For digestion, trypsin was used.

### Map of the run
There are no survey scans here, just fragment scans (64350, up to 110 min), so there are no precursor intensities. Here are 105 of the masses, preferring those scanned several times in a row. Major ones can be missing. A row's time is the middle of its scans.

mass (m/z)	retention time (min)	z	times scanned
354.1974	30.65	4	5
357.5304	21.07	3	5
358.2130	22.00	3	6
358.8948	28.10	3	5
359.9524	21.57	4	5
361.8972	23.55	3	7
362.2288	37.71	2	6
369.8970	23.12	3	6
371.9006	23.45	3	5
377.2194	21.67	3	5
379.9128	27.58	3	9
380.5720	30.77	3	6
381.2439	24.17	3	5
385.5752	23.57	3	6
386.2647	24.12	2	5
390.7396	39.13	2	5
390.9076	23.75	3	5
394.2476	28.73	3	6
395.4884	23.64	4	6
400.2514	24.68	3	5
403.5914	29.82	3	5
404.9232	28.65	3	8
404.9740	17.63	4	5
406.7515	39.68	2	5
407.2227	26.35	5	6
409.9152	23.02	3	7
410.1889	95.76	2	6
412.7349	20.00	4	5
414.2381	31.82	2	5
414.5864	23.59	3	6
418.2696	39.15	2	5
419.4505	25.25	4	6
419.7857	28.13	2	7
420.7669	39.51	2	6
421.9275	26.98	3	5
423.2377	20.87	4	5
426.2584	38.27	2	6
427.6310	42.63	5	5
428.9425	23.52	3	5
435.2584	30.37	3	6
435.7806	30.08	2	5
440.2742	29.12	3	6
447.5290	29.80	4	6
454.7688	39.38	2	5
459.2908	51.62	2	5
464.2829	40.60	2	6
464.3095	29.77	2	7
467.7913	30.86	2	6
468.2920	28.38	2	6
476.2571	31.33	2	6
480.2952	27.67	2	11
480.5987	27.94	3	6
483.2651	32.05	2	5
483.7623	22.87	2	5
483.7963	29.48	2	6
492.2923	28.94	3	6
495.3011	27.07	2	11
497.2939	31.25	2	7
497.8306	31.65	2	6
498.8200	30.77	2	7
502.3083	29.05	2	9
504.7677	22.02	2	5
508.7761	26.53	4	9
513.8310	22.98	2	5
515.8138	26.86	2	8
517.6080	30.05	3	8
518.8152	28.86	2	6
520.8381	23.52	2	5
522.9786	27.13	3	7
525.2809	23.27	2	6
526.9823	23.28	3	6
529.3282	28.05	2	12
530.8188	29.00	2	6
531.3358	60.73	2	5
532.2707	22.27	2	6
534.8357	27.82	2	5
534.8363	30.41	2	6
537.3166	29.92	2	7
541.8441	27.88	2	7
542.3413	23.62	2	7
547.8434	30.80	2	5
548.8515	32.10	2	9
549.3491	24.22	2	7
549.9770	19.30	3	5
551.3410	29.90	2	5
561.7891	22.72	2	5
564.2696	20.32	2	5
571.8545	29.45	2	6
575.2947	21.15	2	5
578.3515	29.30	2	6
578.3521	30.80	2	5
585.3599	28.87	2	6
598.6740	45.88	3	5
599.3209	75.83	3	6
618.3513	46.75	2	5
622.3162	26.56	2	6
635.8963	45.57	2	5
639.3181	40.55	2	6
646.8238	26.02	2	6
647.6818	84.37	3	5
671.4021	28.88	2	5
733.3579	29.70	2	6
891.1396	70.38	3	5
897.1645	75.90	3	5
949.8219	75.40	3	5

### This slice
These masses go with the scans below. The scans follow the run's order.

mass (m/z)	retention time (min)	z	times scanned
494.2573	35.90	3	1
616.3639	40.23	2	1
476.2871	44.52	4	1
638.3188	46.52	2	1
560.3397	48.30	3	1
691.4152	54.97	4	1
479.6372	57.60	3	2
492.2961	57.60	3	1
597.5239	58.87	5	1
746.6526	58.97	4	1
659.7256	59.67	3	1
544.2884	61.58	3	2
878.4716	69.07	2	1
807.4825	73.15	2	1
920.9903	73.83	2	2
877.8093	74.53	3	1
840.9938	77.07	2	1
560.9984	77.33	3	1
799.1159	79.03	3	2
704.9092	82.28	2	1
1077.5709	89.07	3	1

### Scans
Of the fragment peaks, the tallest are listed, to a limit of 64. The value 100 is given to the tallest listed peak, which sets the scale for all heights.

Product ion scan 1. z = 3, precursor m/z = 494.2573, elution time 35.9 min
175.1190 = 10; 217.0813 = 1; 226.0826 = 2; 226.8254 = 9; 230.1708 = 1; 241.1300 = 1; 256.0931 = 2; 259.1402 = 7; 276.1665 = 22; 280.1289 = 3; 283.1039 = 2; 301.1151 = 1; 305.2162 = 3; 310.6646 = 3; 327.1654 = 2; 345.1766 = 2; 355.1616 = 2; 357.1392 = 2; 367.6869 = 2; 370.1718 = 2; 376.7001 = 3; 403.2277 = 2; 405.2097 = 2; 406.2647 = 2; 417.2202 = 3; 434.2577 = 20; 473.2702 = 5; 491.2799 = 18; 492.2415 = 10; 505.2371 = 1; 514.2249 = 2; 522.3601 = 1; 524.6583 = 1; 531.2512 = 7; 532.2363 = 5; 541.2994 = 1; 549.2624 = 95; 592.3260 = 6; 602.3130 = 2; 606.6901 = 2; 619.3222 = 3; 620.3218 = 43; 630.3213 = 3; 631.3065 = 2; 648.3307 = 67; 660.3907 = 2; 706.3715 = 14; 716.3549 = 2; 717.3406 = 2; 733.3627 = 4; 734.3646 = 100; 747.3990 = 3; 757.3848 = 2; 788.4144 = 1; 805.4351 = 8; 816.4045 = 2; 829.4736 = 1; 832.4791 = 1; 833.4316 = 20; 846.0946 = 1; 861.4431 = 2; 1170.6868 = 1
Interpreted peaks:
- y1, 175.12
- y2, 276.17
- y3, 405.21
- y4, 492.24
- y5, 549.26
- y6, 648.33
- y7, 747.40
- y8, 861.44
- b1, 434.26
- b2, 491.28
- b3, 620.32
- b4, 734.36
- b5, 833.43
- y2-NH3, 259.14
- y5-H2O, 531.25
- y5-NH3, 532.24
- y6-H2O, 630.32
- y6-NH3, 631.31
- b2-H2O, 473.27
- b3-H2O, 602.31
- b4-H2O, 716.35
- b4-NH3, 717.34
- b5-NH3, 816.40
- a1, 406.26
- a3, 592.33
- a4, 706.37
- a5, 805.44
- internal-SE, 217.08
- internal-GEN-H2O, 283.10
- internal-GEN, 301.12
- cleaved tag, 305.22
Interpretation: [TMTpro]-EGENVVGSETR
Confidence in the match: 99%

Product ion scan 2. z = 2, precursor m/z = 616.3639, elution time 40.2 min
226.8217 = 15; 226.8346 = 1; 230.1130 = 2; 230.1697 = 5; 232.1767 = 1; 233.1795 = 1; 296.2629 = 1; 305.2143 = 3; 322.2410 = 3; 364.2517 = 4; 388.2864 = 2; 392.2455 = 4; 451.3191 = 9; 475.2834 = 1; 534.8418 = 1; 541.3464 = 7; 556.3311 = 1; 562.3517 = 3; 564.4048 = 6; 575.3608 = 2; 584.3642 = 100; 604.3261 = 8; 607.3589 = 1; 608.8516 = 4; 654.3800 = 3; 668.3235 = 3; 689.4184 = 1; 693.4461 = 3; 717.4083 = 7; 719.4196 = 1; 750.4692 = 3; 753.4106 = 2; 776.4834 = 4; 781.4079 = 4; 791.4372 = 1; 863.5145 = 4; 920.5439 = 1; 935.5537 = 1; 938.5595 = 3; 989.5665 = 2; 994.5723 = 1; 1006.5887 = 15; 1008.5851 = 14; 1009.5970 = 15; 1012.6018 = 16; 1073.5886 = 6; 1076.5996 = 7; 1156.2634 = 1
Interpreted peaks:
- y1, 451.32
- y2, 564.40
- y3, 693.45
- b6, 668.32
- b7, 781.41
- a7, 753.41
- parent-H2O++, 607.36
- cleaved tag, 305.21
Interpretation: [Acetyl]-SNVPVELK[TMTpro]
Confidence in the match: 35%
Not ruled out: anything else [65%]

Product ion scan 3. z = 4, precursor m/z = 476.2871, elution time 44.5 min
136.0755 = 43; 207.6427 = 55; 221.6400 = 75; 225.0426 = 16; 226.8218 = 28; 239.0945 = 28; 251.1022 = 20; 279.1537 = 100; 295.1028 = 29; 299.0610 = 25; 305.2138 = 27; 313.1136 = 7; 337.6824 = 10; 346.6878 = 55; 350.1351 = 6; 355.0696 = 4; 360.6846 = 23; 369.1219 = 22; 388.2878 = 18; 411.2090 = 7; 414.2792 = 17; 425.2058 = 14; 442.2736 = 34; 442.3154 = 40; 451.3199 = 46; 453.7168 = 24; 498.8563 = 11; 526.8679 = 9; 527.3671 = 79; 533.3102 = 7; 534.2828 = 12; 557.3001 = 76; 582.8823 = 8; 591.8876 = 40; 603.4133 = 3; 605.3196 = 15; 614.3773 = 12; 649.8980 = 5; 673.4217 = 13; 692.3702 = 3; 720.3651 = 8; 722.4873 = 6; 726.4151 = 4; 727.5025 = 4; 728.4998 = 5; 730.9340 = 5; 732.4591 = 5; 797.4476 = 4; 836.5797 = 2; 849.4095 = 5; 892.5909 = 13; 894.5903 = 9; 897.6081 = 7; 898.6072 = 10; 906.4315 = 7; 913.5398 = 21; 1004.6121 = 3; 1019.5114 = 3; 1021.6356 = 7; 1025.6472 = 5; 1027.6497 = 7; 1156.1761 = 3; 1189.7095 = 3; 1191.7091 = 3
Interpreted peaks:
- y1, 451.32
- y2++, 442.32
- y3++, 498.86
- y4++, 527.37
- y5++, 591.89
- y6++, 673.42
- y7++, 730.93
- b1, 442.27
- b1++, 221.64
- b2, 557.30
- b2++, 279.15
- b3, 720.37
- b3++, 360.68
- b4, 849.41
- b4++, 425.21
- b5, 906.43
- b5++, 453.72
- b6, 1019.51
- b7++, 726.42
- y5-H2O++, 582.88
- a1, 414.28
- a3, 692.37
- internal-YEG, 350.14
- internal-GLK[TMTpro], 603.41
- internal-EGLK[TMTpro], 732.46
- imm Y, 136.08
- cleaved tag, 305.21
Interpretation: [TMTpro]-HDYEGLK[TMTpro]K[TMTpro]
Confidence in the match: 99%

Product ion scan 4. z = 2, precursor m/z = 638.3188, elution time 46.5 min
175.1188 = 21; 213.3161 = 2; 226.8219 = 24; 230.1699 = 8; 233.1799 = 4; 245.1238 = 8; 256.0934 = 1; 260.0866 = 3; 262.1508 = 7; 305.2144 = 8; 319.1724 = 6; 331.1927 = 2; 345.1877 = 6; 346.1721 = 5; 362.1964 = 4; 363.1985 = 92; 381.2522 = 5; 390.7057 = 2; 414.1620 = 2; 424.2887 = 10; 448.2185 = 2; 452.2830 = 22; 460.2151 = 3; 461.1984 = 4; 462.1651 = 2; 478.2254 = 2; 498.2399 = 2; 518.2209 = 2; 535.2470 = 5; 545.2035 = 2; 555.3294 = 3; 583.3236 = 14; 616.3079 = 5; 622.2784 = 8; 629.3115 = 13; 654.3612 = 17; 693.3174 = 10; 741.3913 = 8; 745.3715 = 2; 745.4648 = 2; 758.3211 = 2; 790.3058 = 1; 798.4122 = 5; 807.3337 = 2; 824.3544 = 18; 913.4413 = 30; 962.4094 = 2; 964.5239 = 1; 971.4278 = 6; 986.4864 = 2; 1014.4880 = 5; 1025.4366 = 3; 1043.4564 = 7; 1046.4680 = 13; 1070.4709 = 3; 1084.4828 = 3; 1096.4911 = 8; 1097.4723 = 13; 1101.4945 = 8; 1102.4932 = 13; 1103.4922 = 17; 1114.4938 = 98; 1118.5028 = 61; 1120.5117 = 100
Interpreted peaks:
- y1, 175.12
- y2, 262.15
- y3, 363.20
- y4, 478.23
- y5, 535.25
- y6, 622.28
- y7, 693.32
- y8, 824.35
- b1, 452.28
- b2, 583.32
- b3, 654.36
- b4, 741.39
- b5, 798.41
- b6, 913.44
- b7, 1014.49
- y2-NH3, 245.12
- y3-H2O, 345.19
- y3-NH3, 346.17
- y4-H2O, 460.22
- y4-NH3, 461.20
- y5-NH3, 518.22
- y8-NH3, 807.33
- a1, 424.29
- a2, 555.33
- a7, 986.49
- parent-H2O++, 629.31
- internal-SGD, 260.09
- cleaved tag, 305.21
Interpretation: [TMTpro]-FMASGDTSR
Confidence in the match: 99%

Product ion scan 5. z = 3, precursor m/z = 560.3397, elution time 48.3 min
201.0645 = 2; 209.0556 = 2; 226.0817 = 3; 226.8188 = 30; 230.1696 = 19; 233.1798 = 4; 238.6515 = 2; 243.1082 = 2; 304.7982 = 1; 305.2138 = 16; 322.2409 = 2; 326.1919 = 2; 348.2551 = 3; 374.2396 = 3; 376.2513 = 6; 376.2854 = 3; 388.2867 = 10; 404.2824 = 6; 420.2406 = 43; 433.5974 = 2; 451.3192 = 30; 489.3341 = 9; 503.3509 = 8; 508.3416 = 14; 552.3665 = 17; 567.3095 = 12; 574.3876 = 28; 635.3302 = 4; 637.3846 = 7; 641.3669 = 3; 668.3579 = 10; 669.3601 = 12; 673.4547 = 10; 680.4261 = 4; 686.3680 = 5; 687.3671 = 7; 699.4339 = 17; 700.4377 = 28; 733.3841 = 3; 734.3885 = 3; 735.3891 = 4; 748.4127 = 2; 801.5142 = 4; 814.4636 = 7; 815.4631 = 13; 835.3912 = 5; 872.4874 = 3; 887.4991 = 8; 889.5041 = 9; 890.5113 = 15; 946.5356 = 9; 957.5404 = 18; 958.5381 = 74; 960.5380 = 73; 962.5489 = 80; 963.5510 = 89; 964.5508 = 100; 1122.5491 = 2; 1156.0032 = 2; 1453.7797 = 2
Interpreted peaks:
- y1, 451.32
- y2, 508.34
- b1, 404.28
- b2, 503.35
- b3, 574.39
- b4, 673.45
- b5, 801.51
- a1, 376.29
- cleaved tag, 305.21
Interpretation: [TMTpro]-VVAVQNQQGK[TMTpro]
Confidence in the match: 90%

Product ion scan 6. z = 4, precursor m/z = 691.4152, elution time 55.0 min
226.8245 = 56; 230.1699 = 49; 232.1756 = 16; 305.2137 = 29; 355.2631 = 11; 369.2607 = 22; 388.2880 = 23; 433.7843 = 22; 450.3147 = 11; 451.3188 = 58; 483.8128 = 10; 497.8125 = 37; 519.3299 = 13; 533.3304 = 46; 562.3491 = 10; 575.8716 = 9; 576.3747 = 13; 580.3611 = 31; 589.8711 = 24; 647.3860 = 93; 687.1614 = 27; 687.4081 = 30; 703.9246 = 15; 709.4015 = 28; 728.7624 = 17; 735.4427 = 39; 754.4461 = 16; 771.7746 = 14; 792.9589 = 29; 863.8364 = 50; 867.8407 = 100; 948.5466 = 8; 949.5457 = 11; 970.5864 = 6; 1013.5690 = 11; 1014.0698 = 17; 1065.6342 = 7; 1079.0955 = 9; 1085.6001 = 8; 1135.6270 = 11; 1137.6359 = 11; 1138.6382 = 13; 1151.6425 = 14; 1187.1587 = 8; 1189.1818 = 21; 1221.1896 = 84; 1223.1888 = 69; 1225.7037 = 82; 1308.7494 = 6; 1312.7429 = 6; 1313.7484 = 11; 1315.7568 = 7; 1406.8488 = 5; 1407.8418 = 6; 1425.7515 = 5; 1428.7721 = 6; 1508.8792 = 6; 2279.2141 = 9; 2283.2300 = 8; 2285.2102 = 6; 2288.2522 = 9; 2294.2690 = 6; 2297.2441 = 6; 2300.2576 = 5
Interpreted peaks:
- y1, 451.32
- y2, 580.36
- y3, 709.40
- y7++, 735.44
- y8++, 792.96
- y12++, 1013.57
- b1++, 369.26
- b2++, 433.78
- b3++, 497.81
- b4++, 533.33
- b5++, 589.87
- b6++, 647.39
- b7, 1406.85
- b7++, 703.92
- b8++, 754.45
- y2-H2O, 562.35
- parent-NH3++++, 687.16
- cleaved tag, 305.21
- parent-NH3++++ isotope, 687.41
- y12++ isotope, 1014.07
- b7 isotope, 1407.84
Interpretation: [TMTpro]-K[TMTpro]EQALDITK[TMTpro]NEEK[TMTpro]
Confidence in the match: 50%
Not ruled out: [TMTpro]-K[TMTpro]EQALDLTK[TMTpro]NEEK[TMTpro] [50%]
The I/L forms fit the peaks equally well.

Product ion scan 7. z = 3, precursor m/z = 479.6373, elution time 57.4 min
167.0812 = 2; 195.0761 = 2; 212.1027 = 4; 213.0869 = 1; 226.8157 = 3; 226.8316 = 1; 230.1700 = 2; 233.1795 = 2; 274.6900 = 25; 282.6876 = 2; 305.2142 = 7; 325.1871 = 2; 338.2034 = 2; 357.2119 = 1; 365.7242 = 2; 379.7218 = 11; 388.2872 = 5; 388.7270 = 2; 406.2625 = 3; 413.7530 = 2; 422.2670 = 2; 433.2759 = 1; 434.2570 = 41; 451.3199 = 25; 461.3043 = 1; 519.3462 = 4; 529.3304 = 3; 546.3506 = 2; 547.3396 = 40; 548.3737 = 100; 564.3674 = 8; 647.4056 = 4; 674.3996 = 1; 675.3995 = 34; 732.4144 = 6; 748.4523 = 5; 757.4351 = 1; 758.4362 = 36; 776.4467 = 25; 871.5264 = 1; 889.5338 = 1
Interpreted peaks:
- y1, 451.32
- y2, 548.37
- y2++, 274.69
- b1, 434.26
- b2, 547.34
- b3, 675.40
- b4, 776.45
- b5, 889.53
- b2-H2O, 529.33
- b4-H2O, 758.44
- b5-H2O, 871.53
- a1, 406.26
- a2, 519.35
- a3, 647.41
- a4, 748.45
- cleaved tag, 305.21
Interpretation: [TMTpro]-ELQTIPK[TMTpro]
Confidence in the match: 99%

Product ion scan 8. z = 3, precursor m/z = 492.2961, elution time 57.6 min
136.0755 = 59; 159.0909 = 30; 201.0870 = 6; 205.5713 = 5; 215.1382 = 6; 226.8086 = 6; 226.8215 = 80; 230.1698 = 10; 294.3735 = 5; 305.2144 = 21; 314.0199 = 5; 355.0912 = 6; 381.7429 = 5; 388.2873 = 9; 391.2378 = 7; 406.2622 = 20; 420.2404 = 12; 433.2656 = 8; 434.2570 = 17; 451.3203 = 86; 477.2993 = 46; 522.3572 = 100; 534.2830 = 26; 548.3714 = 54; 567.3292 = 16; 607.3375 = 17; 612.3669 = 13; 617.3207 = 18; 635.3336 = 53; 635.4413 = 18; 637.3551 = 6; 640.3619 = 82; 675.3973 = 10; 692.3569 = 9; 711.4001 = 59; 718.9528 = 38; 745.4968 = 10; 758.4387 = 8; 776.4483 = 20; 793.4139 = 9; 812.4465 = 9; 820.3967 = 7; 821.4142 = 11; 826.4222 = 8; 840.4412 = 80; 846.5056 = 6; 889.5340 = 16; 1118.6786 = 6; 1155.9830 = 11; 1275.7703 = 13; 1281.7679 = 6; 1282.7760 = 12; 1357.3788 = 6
Interpreted peaks:
- y1, 451.32
- y2, 522.36
- y3, 635.44
- b1, 406.26
- b2, 477.30
- b3, 640.36
- b4, 711.40
- b5, 840.44
- a3, 612.37
- a5, 812.45
- internal-AE, 201.09
- imm Y, 136.08
- cleaved tag, 305.21
Interpretation: [TMTpro]-TAYAELAK[TMTpro]
Confidence in the match: 99%

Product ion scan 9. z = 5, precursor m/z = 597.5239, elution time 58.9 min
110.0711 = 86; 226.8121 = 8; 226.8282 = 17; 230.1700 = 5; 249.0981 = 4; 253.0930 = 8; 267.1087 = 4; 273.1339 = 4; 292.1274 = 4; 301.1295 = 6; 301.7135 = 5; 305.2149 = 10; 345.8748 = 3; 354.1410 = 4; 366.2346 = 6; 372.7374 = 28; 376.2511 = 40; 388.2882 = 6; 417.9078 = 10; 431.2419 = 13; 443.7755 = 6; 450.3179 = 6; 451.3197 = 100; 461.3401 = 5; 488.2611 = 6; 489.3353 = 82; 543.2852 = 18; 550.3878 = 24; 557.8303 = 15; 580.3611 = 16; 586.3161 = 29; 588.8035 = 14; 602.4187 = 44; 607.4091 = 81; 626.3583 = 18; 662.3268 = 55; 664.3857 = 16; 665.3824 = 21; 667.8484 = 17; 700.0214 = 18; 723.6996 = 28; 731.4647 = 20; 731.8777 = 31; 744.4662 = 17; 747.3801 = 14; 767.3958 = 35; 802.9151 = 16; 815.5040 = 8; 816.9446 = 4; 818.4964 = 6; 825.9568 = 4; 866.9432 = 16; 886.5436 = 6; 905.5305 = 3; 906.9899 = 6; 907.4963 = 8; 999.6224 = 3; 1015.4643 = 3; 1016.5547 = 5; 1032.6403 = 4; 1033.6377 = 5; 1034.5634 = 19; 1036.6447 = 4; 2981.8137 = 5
Interpreted peaks:
- y1, 451.32
- y2, 550.39
- y3, 607.41
- y4, 744.47
- y4++, 372.74
- y5, 815.50
- y6, 886.54
- y6++, 443.78
- y7, 999.62
- y8++, 557.83
- y9++, 626.36
- y9+++, 417.91
- y14++, 906.99
- b1, 376.25
- b2, 489.34
- b3, 602.42
- b4, 731.46
- b5, 818.50
- b6, 905.53
- b7, 1034.56
- b8++, 586.32
- b9++, 667.85
- b10++, 731.88
- b11++, 767.40
- b12++, 802.92
- b13++, 866.94
- b15+++, 662.33
- b16+++, 700.02
- b17+++, 723.70
- b18+++, 747.38
- y13-NH3++, 816.94
- b7-H2O, 1016.55
- a2, 461.34
- internal-EH-H2O, 249.10
- internal-HD, 253.09
- internal-EH, 267.11
- internal-HY-CO, 273.13
- internal-YQ, 292.13
- internal-HY, 301.13
- internal-SEH, 354.14
- imm H, 110.07
- cleaved tag, 305.21
- y14++ isotope, 907.50
Interpretation: [TMTpro]-ALLESSEHYQAAQHDLAAHGVK[TMTpro]
Confidence in the match: 99%

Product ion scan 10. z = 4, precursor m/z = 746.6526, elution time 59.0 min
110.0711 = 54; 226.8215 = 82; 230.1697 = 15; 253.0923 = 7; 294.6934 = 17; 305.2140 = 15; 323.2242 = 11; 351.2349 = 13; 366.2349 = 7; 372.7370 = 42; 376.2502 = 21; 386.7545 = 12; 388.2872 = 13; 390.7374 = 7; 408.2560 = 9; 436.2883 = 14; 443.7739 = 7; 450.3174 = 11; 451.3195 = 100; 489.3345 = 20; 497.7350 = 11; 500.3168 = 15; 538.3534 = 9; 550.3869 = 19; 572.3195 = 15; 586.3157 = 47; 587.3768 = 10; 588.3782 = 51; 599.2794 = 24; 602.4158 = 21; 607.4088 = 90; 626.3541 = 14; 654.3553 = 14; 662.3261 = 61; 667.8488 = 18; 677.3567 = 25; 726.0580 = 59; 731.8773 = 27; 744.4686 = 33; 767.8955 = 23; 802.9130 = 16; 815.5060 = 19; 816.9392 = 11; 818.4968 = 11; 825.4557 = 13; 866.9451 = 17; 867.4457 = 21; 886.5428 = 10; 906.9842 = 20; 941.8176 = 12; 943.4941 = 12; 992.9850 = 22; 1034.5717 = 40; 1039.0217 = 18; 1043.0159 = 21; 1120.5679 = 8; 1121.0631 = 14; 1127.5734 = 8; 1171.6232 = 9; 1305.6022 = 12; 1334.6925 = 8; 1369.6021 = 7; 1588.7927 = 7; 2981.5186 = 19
Same neutral mass as scan 9, at another charge and at about the same time. Recurring here: that scan's y3, y4, y4++, y5, y6, y6++, y9++ and y14++.
Interpreted peaks:
- y1, 451.32
- y2, 550.39
- y3, 607.41
- y4, 744.47
- y4++, 372.74
- y5, 815.51
- y5++, 408.26
- y6, 886.54
- y6++, 443.77
- y7++, 500.32
- y9++, 626.35
- y13++, 825.46
- y14++, 906.98
- b1, 376.25
- b2, 489.33
- b3, 602.42
- b5, 818.50
- b7, 1034.57
- b8, 1171.62
- b8++, 586.32
- b9, 1334.69
- b9++, 667.85
- b10++, 731.88
- b12++, 802.91
- b13++, 866.95
- b15++, 992.99
- b15+++, 662.33
- b18++, 1120.57
- y13-NH3++, 816.94
- internal-HD, 253.09
- imm H, 110.07
- cleaved tag, 305.21
- b13++ isotope, 867.45
- b18++ isotope, 1121.06
Interpretation: [TMTpro]-ALLESSEHYQAAQHDLAAHGVK[TMTpro]
Confidence in the match: 99%

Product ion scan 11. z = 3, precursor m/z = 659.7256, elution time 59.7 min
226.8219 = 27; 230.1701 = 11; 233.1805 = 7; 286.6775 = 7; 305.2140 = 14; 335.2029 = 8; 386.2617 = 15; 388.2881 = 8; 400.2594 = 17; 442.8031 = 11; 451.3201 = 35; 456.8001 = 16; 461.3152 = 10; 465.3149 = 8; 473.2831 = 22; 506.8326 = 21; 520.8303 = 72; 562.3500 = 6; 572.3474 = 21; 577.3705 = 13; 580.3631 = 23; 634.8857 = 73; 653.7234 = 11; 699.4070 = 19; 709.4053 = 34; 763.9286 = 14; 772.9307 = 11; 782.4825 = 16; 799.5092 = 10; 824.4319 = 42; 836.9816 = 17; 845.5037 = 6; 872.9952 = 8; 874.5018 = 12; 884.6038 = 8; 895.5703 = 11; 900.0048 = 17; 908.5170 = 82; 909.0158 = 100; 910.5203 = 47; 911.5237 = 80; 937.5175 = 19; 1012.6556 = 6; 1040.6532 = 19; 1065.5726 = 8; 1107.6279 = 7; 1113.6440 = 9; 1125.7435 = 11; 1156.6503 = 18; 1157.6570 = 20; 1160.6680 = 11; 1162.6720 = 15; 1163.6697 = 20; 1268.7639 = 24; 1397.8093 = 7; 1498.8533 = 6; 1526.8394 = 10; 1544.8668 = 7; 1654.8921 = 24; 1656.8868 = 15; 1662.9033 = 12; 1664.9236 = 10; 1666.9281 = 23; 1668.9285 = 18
Interpreted peaks:
- y1, 451.32
- y2, 580.36
- y3, 709.41
- y4, 824.43
- y5, 937.52
- y6, 1065.57
- b1, 461.32
- b4, 799.51
- b4++, 400.26
- b5++, 456.80
- b6, 1040.65
- b6++, 520.83
- b7++, 577.37
- b8, 1268.76
- b8++, 634.89
- b9, 1397.81
- b9++, 699.41
- b10, 1526.84
- b10++, 763.93
- y2-H2O, 562.35
- y10-H2O, 1498.85
- b2-NH3, 572.35
- b2-NH3++, 286.68
- b3-NH3++, 335.20
- b4-NH3, 782.48
- b5-NH3, 895.57
- a6, 1012.66
- parent-H2O+++, 653.72
- cleaved tag, 305.21
Interpretation: [TMTpro]-RQPLLQIDEEK[TMTpro]
Confidence in the match: 99%

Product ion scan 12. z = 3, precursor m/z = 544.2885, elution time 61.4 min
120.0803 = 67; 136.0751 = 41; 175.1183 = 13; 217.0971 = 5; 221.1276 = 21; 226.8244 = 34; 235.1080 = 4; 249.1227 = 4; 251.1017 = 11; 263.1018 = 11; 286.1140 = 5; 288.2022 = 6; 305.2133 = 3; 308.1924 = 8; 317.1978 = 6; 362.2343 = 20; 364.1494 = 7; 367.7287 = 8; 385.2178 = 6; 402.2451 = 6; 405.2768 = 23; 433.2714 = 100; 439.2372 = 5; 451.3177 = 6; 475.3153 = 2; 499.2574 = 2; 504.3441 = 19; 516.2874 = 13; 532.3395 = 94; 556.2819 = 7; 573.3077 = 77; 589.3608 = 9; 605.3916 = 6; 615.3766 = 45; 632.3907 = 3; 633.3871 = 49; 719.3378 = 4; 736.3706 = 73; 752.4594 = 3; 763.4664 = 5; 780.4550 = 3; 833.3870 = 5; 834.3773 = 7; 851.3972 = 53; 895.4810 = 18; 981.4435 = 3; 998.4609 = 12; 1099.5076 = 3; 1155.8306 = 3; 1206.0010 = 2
Interpreted peaks:
- y1, 175.12
- y2, 288.20
- y3, 402.25
- y4, 516.29
- y5, 573.31
- y6, 736.37
- y7, 851.40
- y8, 998.46
- y9, 1099.51
- b1, 362.23
- b2, 433.27
- b3, 532.34
- b4, 633.39
- b5, 780.46
- b6, 895.48
- y3-NH3, 385.22
- y4-NH3, 499.26
- y5-NH3, 556.28
- y6-NH3, 719.34
- y7-H2O, 833.39
- y7-NH3, 834.38
- y8-NH3, 981.44
- b4-H2O, 615.38
- a2, 405.28
- a3, 504.34
- a4, 605.39
- a5, 752.46
- internal-TF-CO, 221.13
- internal-FD-CO, 235.11
- internal-TF, 249.12
- internal-FD, 263.10
- internal-GNN, 286.11
- internal-TFD, 364.15
- imm F, 120.08
- imm Y, 136.08
- cleaved tag, 305.21
Interpretation: [TMTpro]-GAVTFDYGNNLR
Confidence in the match: 99%

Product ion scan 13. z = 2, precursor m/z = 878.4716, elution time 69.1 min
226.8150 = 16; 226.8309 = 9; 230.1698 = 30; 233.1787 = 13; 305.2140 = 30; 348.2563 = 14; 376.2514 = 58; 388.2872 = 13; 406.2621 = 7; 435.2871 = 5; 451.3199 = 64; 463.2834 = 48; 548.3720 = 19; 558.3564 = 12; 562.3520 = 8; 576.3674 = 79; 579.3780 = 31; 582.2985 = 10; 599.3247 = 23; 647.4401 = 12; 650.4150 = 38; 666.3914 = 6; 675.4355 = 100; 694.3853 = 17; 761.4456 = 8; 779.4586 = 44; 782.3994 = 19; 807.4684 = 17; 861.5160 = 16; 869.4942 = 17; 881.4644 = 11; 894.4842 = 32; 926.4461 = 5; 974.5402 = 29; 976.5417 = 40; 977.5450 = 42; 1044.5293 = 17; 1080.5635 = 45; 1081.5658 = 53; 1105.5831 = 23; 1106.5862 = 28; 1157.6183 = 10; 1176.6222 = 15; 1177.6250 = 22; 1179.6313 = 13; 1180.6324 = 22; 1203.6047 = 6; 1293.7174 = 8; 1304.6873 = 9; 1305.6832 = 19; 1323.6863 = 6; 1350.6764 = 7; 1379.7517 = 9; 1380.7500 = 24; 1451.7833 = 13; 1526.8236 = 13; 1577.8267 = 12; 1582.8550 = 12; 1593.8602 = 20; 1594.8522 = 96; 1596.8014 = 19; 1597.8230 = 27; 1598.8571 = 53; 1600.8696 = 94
Interpreted peaks:
- y5, 599.32
- y8, 974.54
- y10, 1203.60
- y11, 1350.68
- b1, 406.26
- b4, 782.40
- b5, 881.46
- b6, 1044.53
- b7, 1157.62
- y5-NH3, 582.30
- cleaved tag, 305.21
Interpretation: [TMTpro]-TFNDVYIPNVNR
Confidence in the match: 90%
Likely interfering peptide: [TMTpro]-ASLVWDEAQK[TMTpro], charge 2, m/z 878.00; its peaks: y1 451.32, b2 463.28, b3 576.37, y2 579.38, y3 650.42, b4 675.44, y4 779.46, b5 861.52, y5 894.48, b6 976.54, y6 1080.56, b7 1105.58, b8 1176.62, y7 1179.63, y9 1379.75

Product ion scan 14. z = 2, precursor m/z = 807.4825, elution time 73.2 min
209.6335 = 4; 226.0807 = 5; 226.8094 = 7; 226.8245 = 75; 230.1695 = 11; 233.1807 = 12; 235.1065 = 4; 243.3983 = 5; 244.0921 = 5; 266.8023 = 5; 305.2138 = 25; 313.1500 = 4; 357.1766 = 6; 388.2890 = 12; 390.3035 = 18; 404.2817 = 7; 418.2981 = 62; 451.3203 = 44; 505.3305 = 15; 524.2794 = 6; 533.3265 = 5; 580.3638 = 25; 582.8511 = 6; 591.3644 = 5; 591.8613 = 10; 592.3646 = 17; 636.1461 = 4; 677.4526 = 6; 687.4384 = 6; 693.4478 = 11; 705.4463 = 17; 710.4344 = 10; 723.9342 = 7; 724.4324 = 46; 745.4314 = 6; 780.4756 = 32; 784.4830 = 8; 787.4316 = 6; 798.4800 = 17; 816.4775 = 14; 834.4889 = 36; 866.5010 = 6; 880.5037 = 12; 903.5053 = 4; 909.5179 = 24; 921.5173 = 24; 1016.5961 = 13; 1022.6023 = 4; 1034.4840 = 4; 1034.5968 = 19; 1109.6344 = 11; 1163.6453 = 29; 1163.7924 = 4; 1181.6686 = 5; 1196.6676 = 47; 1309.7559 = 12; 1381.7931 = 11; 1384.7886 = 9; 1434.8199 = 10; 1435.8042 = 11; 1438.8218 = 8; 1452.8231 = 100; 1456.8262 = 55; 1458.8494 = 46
Interpreted peaks:
- y1, 451.32
- y2, 580.36
- y3, 693.45
- y4, 780.48
- y5, 909.52
- y6, 1022.60
- y7, 1109.63
- y8, 1196.67
- b1, 418.30
- b2, 505.33
- b3, 592.36
- b4, 705.45
- b5, 834.49
- b6, 921.52
- b7, 1034.60
- b8, 1163.65
- b4-H2O, 687.44
- b5-H2O, 816.48
- b6-H2O, 903.51
- b7-H2O, 1016.60
- a1, 390.30
- a4, 677.45
- parent-H2O++, 798.48
- cleaved tag, 305.21
Interpretation: [TMTpro]-ISSLESLEK[TMTpro]
Confidence in the match: 99%

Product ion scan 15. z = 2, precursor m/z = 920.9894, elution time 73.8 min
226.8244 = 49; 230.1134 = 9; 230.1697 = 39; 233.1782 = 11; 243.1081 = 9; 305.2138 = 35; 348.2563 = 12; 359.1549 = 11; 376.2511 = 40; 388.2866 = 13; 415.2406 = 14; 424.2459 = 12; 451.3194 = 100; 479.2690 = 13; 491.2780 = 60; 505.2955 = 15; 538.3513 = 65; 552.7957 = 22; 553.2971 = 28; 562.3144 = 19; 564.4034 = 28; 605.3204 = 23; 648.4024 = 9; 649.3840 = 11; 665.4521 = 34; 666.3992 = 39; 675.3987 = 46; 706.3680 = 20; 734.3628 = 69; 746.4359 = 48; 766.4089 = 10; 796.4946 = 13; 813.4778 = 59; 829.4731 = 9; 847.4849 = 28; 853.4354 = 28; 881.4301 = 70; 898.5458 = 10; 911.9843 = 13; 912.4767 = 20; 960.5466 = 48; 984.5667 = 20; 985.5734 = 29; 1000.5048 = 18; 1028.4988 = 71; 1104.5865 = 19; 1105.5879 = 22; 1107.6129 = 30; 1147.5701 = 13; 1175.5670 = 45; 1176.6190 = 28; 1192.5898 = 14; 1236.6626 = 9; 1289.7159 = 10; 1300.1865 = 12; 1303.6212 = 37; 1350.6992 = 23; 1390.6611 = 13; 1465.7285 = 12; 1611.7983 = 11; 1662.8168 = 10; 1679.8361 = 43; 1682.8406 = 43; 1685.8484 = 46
Interpreted peaks:
- y1, 451.32
- y2, 538.35
- y4, 813.48
- y5, 960.55
- y6, 1107.61
- y7, 1236.66
- y8, 1350.70
- y9, 1465.73
- b1, 376.25
- b2, 491.28
- b3, 605.32
- b4, 734.36
- b5, 881.43
- b6, 1028.50
- b7, 1175.57
- b8, 1303.62
- b9, 1390.66
- y3-H2O, 648.40
- y3-NH3, 649.38
- a1, 348.26
- a4, 706.37
- a5, 853.44
- a6, 1000.50
- a7, 1147.57
- parent-H2O++, 911.98
- parent-NH3++, 912.48
- cleaved tag, 305.21
Interpretation: [TMTpro]-ADNEFFFQSK[TMTpro]
Confidence in the match: 99%

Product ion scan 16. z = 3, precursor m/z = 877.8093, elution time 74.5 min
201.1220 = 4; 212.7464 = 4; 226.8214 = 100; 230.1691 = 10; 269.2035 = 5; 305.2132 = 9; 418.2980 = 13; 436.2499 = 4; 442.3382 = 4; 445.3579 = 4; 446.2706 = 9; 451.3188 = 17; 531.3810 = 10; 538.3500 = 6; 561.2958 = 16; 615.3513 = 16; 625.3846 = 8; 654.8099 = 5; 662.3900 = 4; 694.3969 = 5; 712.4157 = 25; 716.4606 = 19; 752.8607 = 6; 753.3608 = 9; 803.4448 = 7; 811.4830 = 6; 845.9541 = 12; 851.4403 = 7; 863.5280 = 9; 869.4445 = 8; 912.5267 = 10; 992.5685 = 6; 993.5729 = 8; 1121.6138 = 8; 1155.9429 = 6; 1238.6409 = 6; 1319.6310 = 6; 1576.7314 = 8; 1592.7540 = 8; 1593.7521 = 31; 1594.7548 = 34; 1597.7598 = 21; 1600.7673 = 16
Interpreted peaks:
- y1, 451.32
- y2, 538.35
- y3, 625.38
- y4, 712.42
- y5, 811.48
- y6, 912.53
- b1, 418.30
- b2, 531.38
- b4, 716.46
- b5, 863.53
- b6, 992.57
- b7, 1121.61
- y4-H2O, 694.40
- cleaved tag, 305.21
Interpretation: [TMTpro]-IIGQFEENNDGVVTVSSSK[TMTpro]
Confidence in the match: 99%

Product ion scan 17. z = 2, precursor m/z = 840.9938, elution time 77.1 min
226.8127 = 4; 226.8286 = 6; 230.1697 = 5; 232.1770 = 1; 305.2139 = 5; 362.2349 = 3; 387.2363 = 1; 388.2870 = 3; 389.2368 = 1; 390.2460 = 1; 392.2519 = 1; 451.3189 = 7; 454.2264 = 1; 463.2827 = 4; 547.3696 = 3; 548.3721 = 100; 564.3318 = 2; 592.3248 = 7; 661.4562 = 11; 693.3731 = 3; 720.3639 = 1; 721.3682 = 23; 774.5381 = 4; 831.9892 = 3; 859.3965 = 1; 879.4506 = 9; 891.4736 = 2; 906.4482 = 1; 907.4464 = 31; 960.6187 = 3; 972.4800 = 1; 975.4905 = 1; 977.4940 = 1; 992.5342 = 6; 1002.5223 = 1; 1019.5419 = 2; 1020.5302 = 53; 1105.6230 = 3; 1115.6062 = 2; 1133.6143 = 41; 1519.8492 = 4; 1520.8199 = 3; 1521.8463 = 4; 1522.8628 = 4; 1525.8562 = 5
Interpreted peaks:
- y1, 451.32
- y2, 548.37
- y3, 661.46
- y4, 774.54
- y5, 960.62
- b1, 362.23
- b2, 463.28
- b3, 592.32
- b4, 721.37
- b5, 907.45
- b6, 1020.53
- b7, 1133.61
- b6-H2O, 1002.52
- b7-H2O, 1115.61
- a3, 564.33
- a4, 693.37
- a5, 879.45
- a6, 992.53
- a7, 1105.62
- parent-H2O++, 831.99
- cleaved tag, 305.21
Interpretation: [TMTpro]-GTEEWLIPK[TMTpro]
Confidence in the match: 99%

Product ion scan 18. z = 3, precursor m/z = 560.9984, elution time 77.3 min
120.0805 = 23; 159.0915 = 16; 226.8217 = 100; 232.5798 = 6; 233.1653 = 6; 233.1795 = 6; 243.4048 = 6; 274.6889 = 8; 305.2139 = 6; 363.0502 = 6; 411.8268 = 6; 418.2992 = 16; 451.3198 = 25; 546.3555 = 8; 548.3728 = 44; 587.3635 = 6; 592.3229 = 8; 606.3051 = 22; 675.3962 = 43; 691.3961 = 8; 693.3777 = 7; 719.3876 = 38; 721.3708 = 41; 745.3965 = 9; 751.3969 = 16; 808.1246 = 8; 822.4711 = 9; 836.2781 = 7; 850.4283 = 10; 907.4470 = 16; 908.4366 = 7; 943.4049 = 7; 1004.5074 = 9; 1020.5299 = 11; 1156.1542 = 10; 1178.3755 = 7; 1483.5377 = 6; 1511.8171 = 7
Same neutral mass as scan 17, at another charge and at about the same time. Shared peaks include scan 17's b3, b4, b5, b6, y1 and y2.
Interpreted peaks:
- y1, 451.32
- y2, 548.37
- y2++, 274.69
- b3, 592.32
- b4, 721.37
- b5, 907.45
- b6, 1020.53
- a4, 693.38
- imm W, 159.09
- cleaved tag, 305.21
Interpretation: [TMTpro]-GTEEWLIPK[TMTpro]
Confidence in the match: 99%

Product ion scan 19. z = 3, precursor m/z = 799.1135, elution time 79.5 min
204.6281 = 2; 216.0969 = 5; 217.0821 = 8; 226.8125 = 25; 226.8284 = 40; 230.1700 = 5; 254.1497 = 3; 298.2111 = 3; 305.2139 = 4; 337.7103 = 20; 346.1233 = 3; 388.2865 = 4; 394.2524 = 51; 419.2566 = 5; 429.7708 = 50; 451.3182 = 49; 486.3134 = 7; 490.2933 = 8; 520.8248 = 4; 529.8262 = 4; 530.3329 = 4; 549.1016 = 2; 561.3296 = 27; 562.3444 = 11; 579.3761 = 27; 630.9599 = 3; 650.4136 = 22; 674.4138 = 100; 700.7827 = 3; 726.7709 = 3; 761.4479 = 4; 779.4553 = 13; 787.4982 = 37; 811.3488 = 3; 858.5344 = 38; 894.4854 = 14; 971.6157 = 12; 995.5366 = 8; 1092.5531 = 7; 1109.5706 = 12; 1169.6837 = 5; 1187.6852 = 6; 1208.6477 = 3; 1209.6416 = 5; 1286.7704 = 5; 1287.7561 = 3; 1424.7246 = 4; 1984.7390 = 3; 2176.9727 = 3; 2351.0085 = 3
Interpreted peaks:
- y1, 451.32
- y2, 579.38
- y3, 650.41
- y4, 779.46
- y5, 894.49
- y6, 995.54
- y7, 1109.57
- y8, 1208.65
- y10, 1424.72
- b1, 419.26
- b2, 490.29
- b3, 561.33
- b4, 674.41
- b5, 787.50
- b6, 858.53
- b7, 971.62
- b9, 1187.69
- b10, 1286.77
- y4-H2O, 761.45
- y7-NH3, 1092.55
- b9-H2O, 1169.68
- internal-NT, 216.10
- internal-SE, 217.08
- internal-ALI, 298.21
- internal-TDE, 346.12
- cleaved tag, 305.21
Interpretation: [TMTpro]-NAALIALSEVNTDEAQK[TMTpro]
Confidence in the match: 99%

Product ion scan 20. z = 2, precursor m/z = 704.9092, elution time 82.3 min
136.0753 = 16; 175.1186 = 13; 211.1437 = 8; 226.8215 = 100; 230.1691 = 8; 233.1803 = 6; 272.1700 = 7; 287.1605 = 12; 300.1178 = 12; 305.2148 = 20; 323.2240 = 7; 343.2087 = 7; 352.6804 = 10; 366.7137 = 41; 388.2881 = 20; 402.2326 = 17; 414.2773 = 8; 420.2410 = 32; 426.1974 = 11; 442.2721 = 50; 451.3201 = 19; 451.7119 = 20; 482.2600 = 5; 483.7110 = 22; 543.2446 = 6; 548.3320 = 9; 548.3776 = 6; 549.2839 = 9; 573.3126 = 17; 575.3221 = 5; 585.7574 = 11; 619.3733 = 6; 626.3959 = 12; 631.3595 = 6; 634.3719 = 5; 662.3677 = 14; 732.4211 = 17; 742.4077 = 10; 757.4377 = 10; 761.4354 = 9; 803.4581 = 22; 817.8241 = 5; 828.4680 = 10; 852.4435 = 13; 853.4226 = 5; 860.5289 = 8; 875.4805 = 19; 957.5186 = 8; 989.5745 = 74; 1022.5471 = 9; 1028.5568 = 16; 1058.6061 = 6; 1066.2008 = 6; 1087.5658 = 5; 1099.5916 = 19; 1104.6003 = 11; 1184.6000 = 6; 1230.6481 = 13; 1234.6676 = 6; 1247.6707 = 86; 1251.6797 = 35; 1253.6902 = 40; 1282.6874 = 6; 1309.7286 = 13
Interpreted peaks:
- y1, 175.12
- y7, 860.53
- y8, 989.57
- b1, 420.24
- b2, 549.28
- b3, 662.37
- b4, 761.44
- b5, 875.48
- b6, 1022.55
- y5-NH3, 631.36
- a3, 634.37
- cleaved tag, 305.21
Interpretation: [TMTpro]-N[Deamidated]EIVNFVLR
Confidence in the match: 99%

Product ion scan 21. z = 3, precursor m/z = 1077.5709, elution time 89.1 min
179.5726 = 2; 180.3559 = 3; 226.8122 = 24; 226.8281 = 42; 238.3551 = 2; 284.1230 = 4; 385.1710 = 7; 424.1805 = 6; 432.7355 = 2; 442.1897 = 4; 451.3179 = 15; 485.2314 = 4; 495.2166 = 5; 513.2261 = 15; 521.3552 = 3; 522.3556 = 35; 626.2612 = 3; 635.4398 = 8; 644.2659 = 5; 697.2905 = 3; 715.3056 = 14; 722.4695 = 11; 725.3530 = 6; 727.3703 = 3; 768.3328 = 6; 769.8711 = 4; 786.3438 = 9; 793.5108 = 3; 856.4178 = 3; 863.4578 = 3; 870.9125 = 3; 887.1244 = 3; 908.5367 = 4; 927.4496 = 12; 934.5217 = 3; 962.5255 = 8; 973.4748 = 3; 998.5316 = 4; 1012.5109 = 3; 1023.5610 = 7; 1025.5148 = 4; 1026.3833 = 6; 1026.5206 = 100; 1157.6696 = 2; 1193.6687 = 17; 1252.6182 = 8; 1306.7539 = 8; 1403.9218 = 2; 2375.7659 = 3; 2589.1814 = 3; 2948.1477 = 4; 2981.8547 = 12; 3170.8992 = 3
Interpreted peaks:
- y1, 451.32
- y2, 522.36
- y3, 635.44
- y4, 722.47
- y5, 793.51
- y6, 908.54
- y7, 1023.56
- y9, 1193.67
- y10, 1306.75
- b3, 727.37
- b4, 856.42
- b5, 927.45
- b6, 1026.52
- b8, 1252.62
- b5-CH4SO, 863.46
- b6-CH4SO, 962.53
- a6, 998.53
- internal-PEG, 284.12
- internal-PEGT, 385.17
- internal-PEGTG, 442.19
- internal-PEGTGA, 513.23
Interpretation: [TMTpro]-FM[Oxidation]QEAVPEGTGAMAAIIGLDDASIAK[TMTpro]
Confidence in the match: 99%

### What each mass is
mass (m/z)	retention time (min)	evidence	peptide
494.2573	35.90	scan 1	[TMTpro]-EGENVVGSETR
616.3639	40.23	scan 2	[Acetyl]-SNVPVELK[TMTpro] (only a guess)
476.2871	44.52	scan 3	[TMTpro]-HDYEGLK[TMTpro]K[TMTpro]
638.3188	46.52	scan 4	[TMTpro]-FMASGDTSR
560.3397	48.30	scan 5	[TMTpro]-VVAVQNQQGK[TMTpro]
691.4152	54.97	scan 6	[TMTpro]-K[TMTpro]EQALDITK[TMTpro]NEEK[TMTpro] (I or L uncertain)
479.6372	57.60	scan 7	[TMTpro]-ELQTIPK[TMTpro]
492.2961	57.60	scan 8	[TMTpro]-TAYAELAK[TMTpro]
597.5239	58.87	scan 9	[TMTpro]-ALLESSEHYQAAQHDLAAHGVK[TMTpro]
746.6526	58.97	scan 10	[TMTpro]-ALLESSEHYQAAQHDLAAHGVK[TMTpro]
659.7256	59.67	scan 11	[TMTpro]-RQPLLQIDEEK[TMTpro]
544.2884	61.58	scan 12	[TMTpro]-GAVTFDYGNNLR
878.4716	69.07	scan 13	[TMTpro]-TFNDVYIPNVNR
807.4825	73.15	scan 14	[TMTpro]-ISSLESLEK[TMTpro]
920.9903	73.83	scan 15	[TMTpro]-ADNEFFFQSK[TMTpro]
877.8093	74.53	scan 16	[TMTpro]-IIGQFEENNDGVVTVSSSK[TMTpro]
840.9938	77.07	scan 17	[TMTpro]-GTEEWLIPK[TMTpro]
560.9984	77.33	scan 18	[TMTpro]-GTEEWLIPK[TMTpro]
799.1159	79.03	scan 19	[TMTpro]-NAALIALSEVNTDEAQK[TMTpro]
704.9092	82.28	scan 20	[TMTpro]-N[Deamidated]EIVNFVLR
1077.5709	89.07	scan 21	[TMTpro]-FM[Oxidation]QEAVPEGTGAMAAIIGLDDASIAK[TMTpro]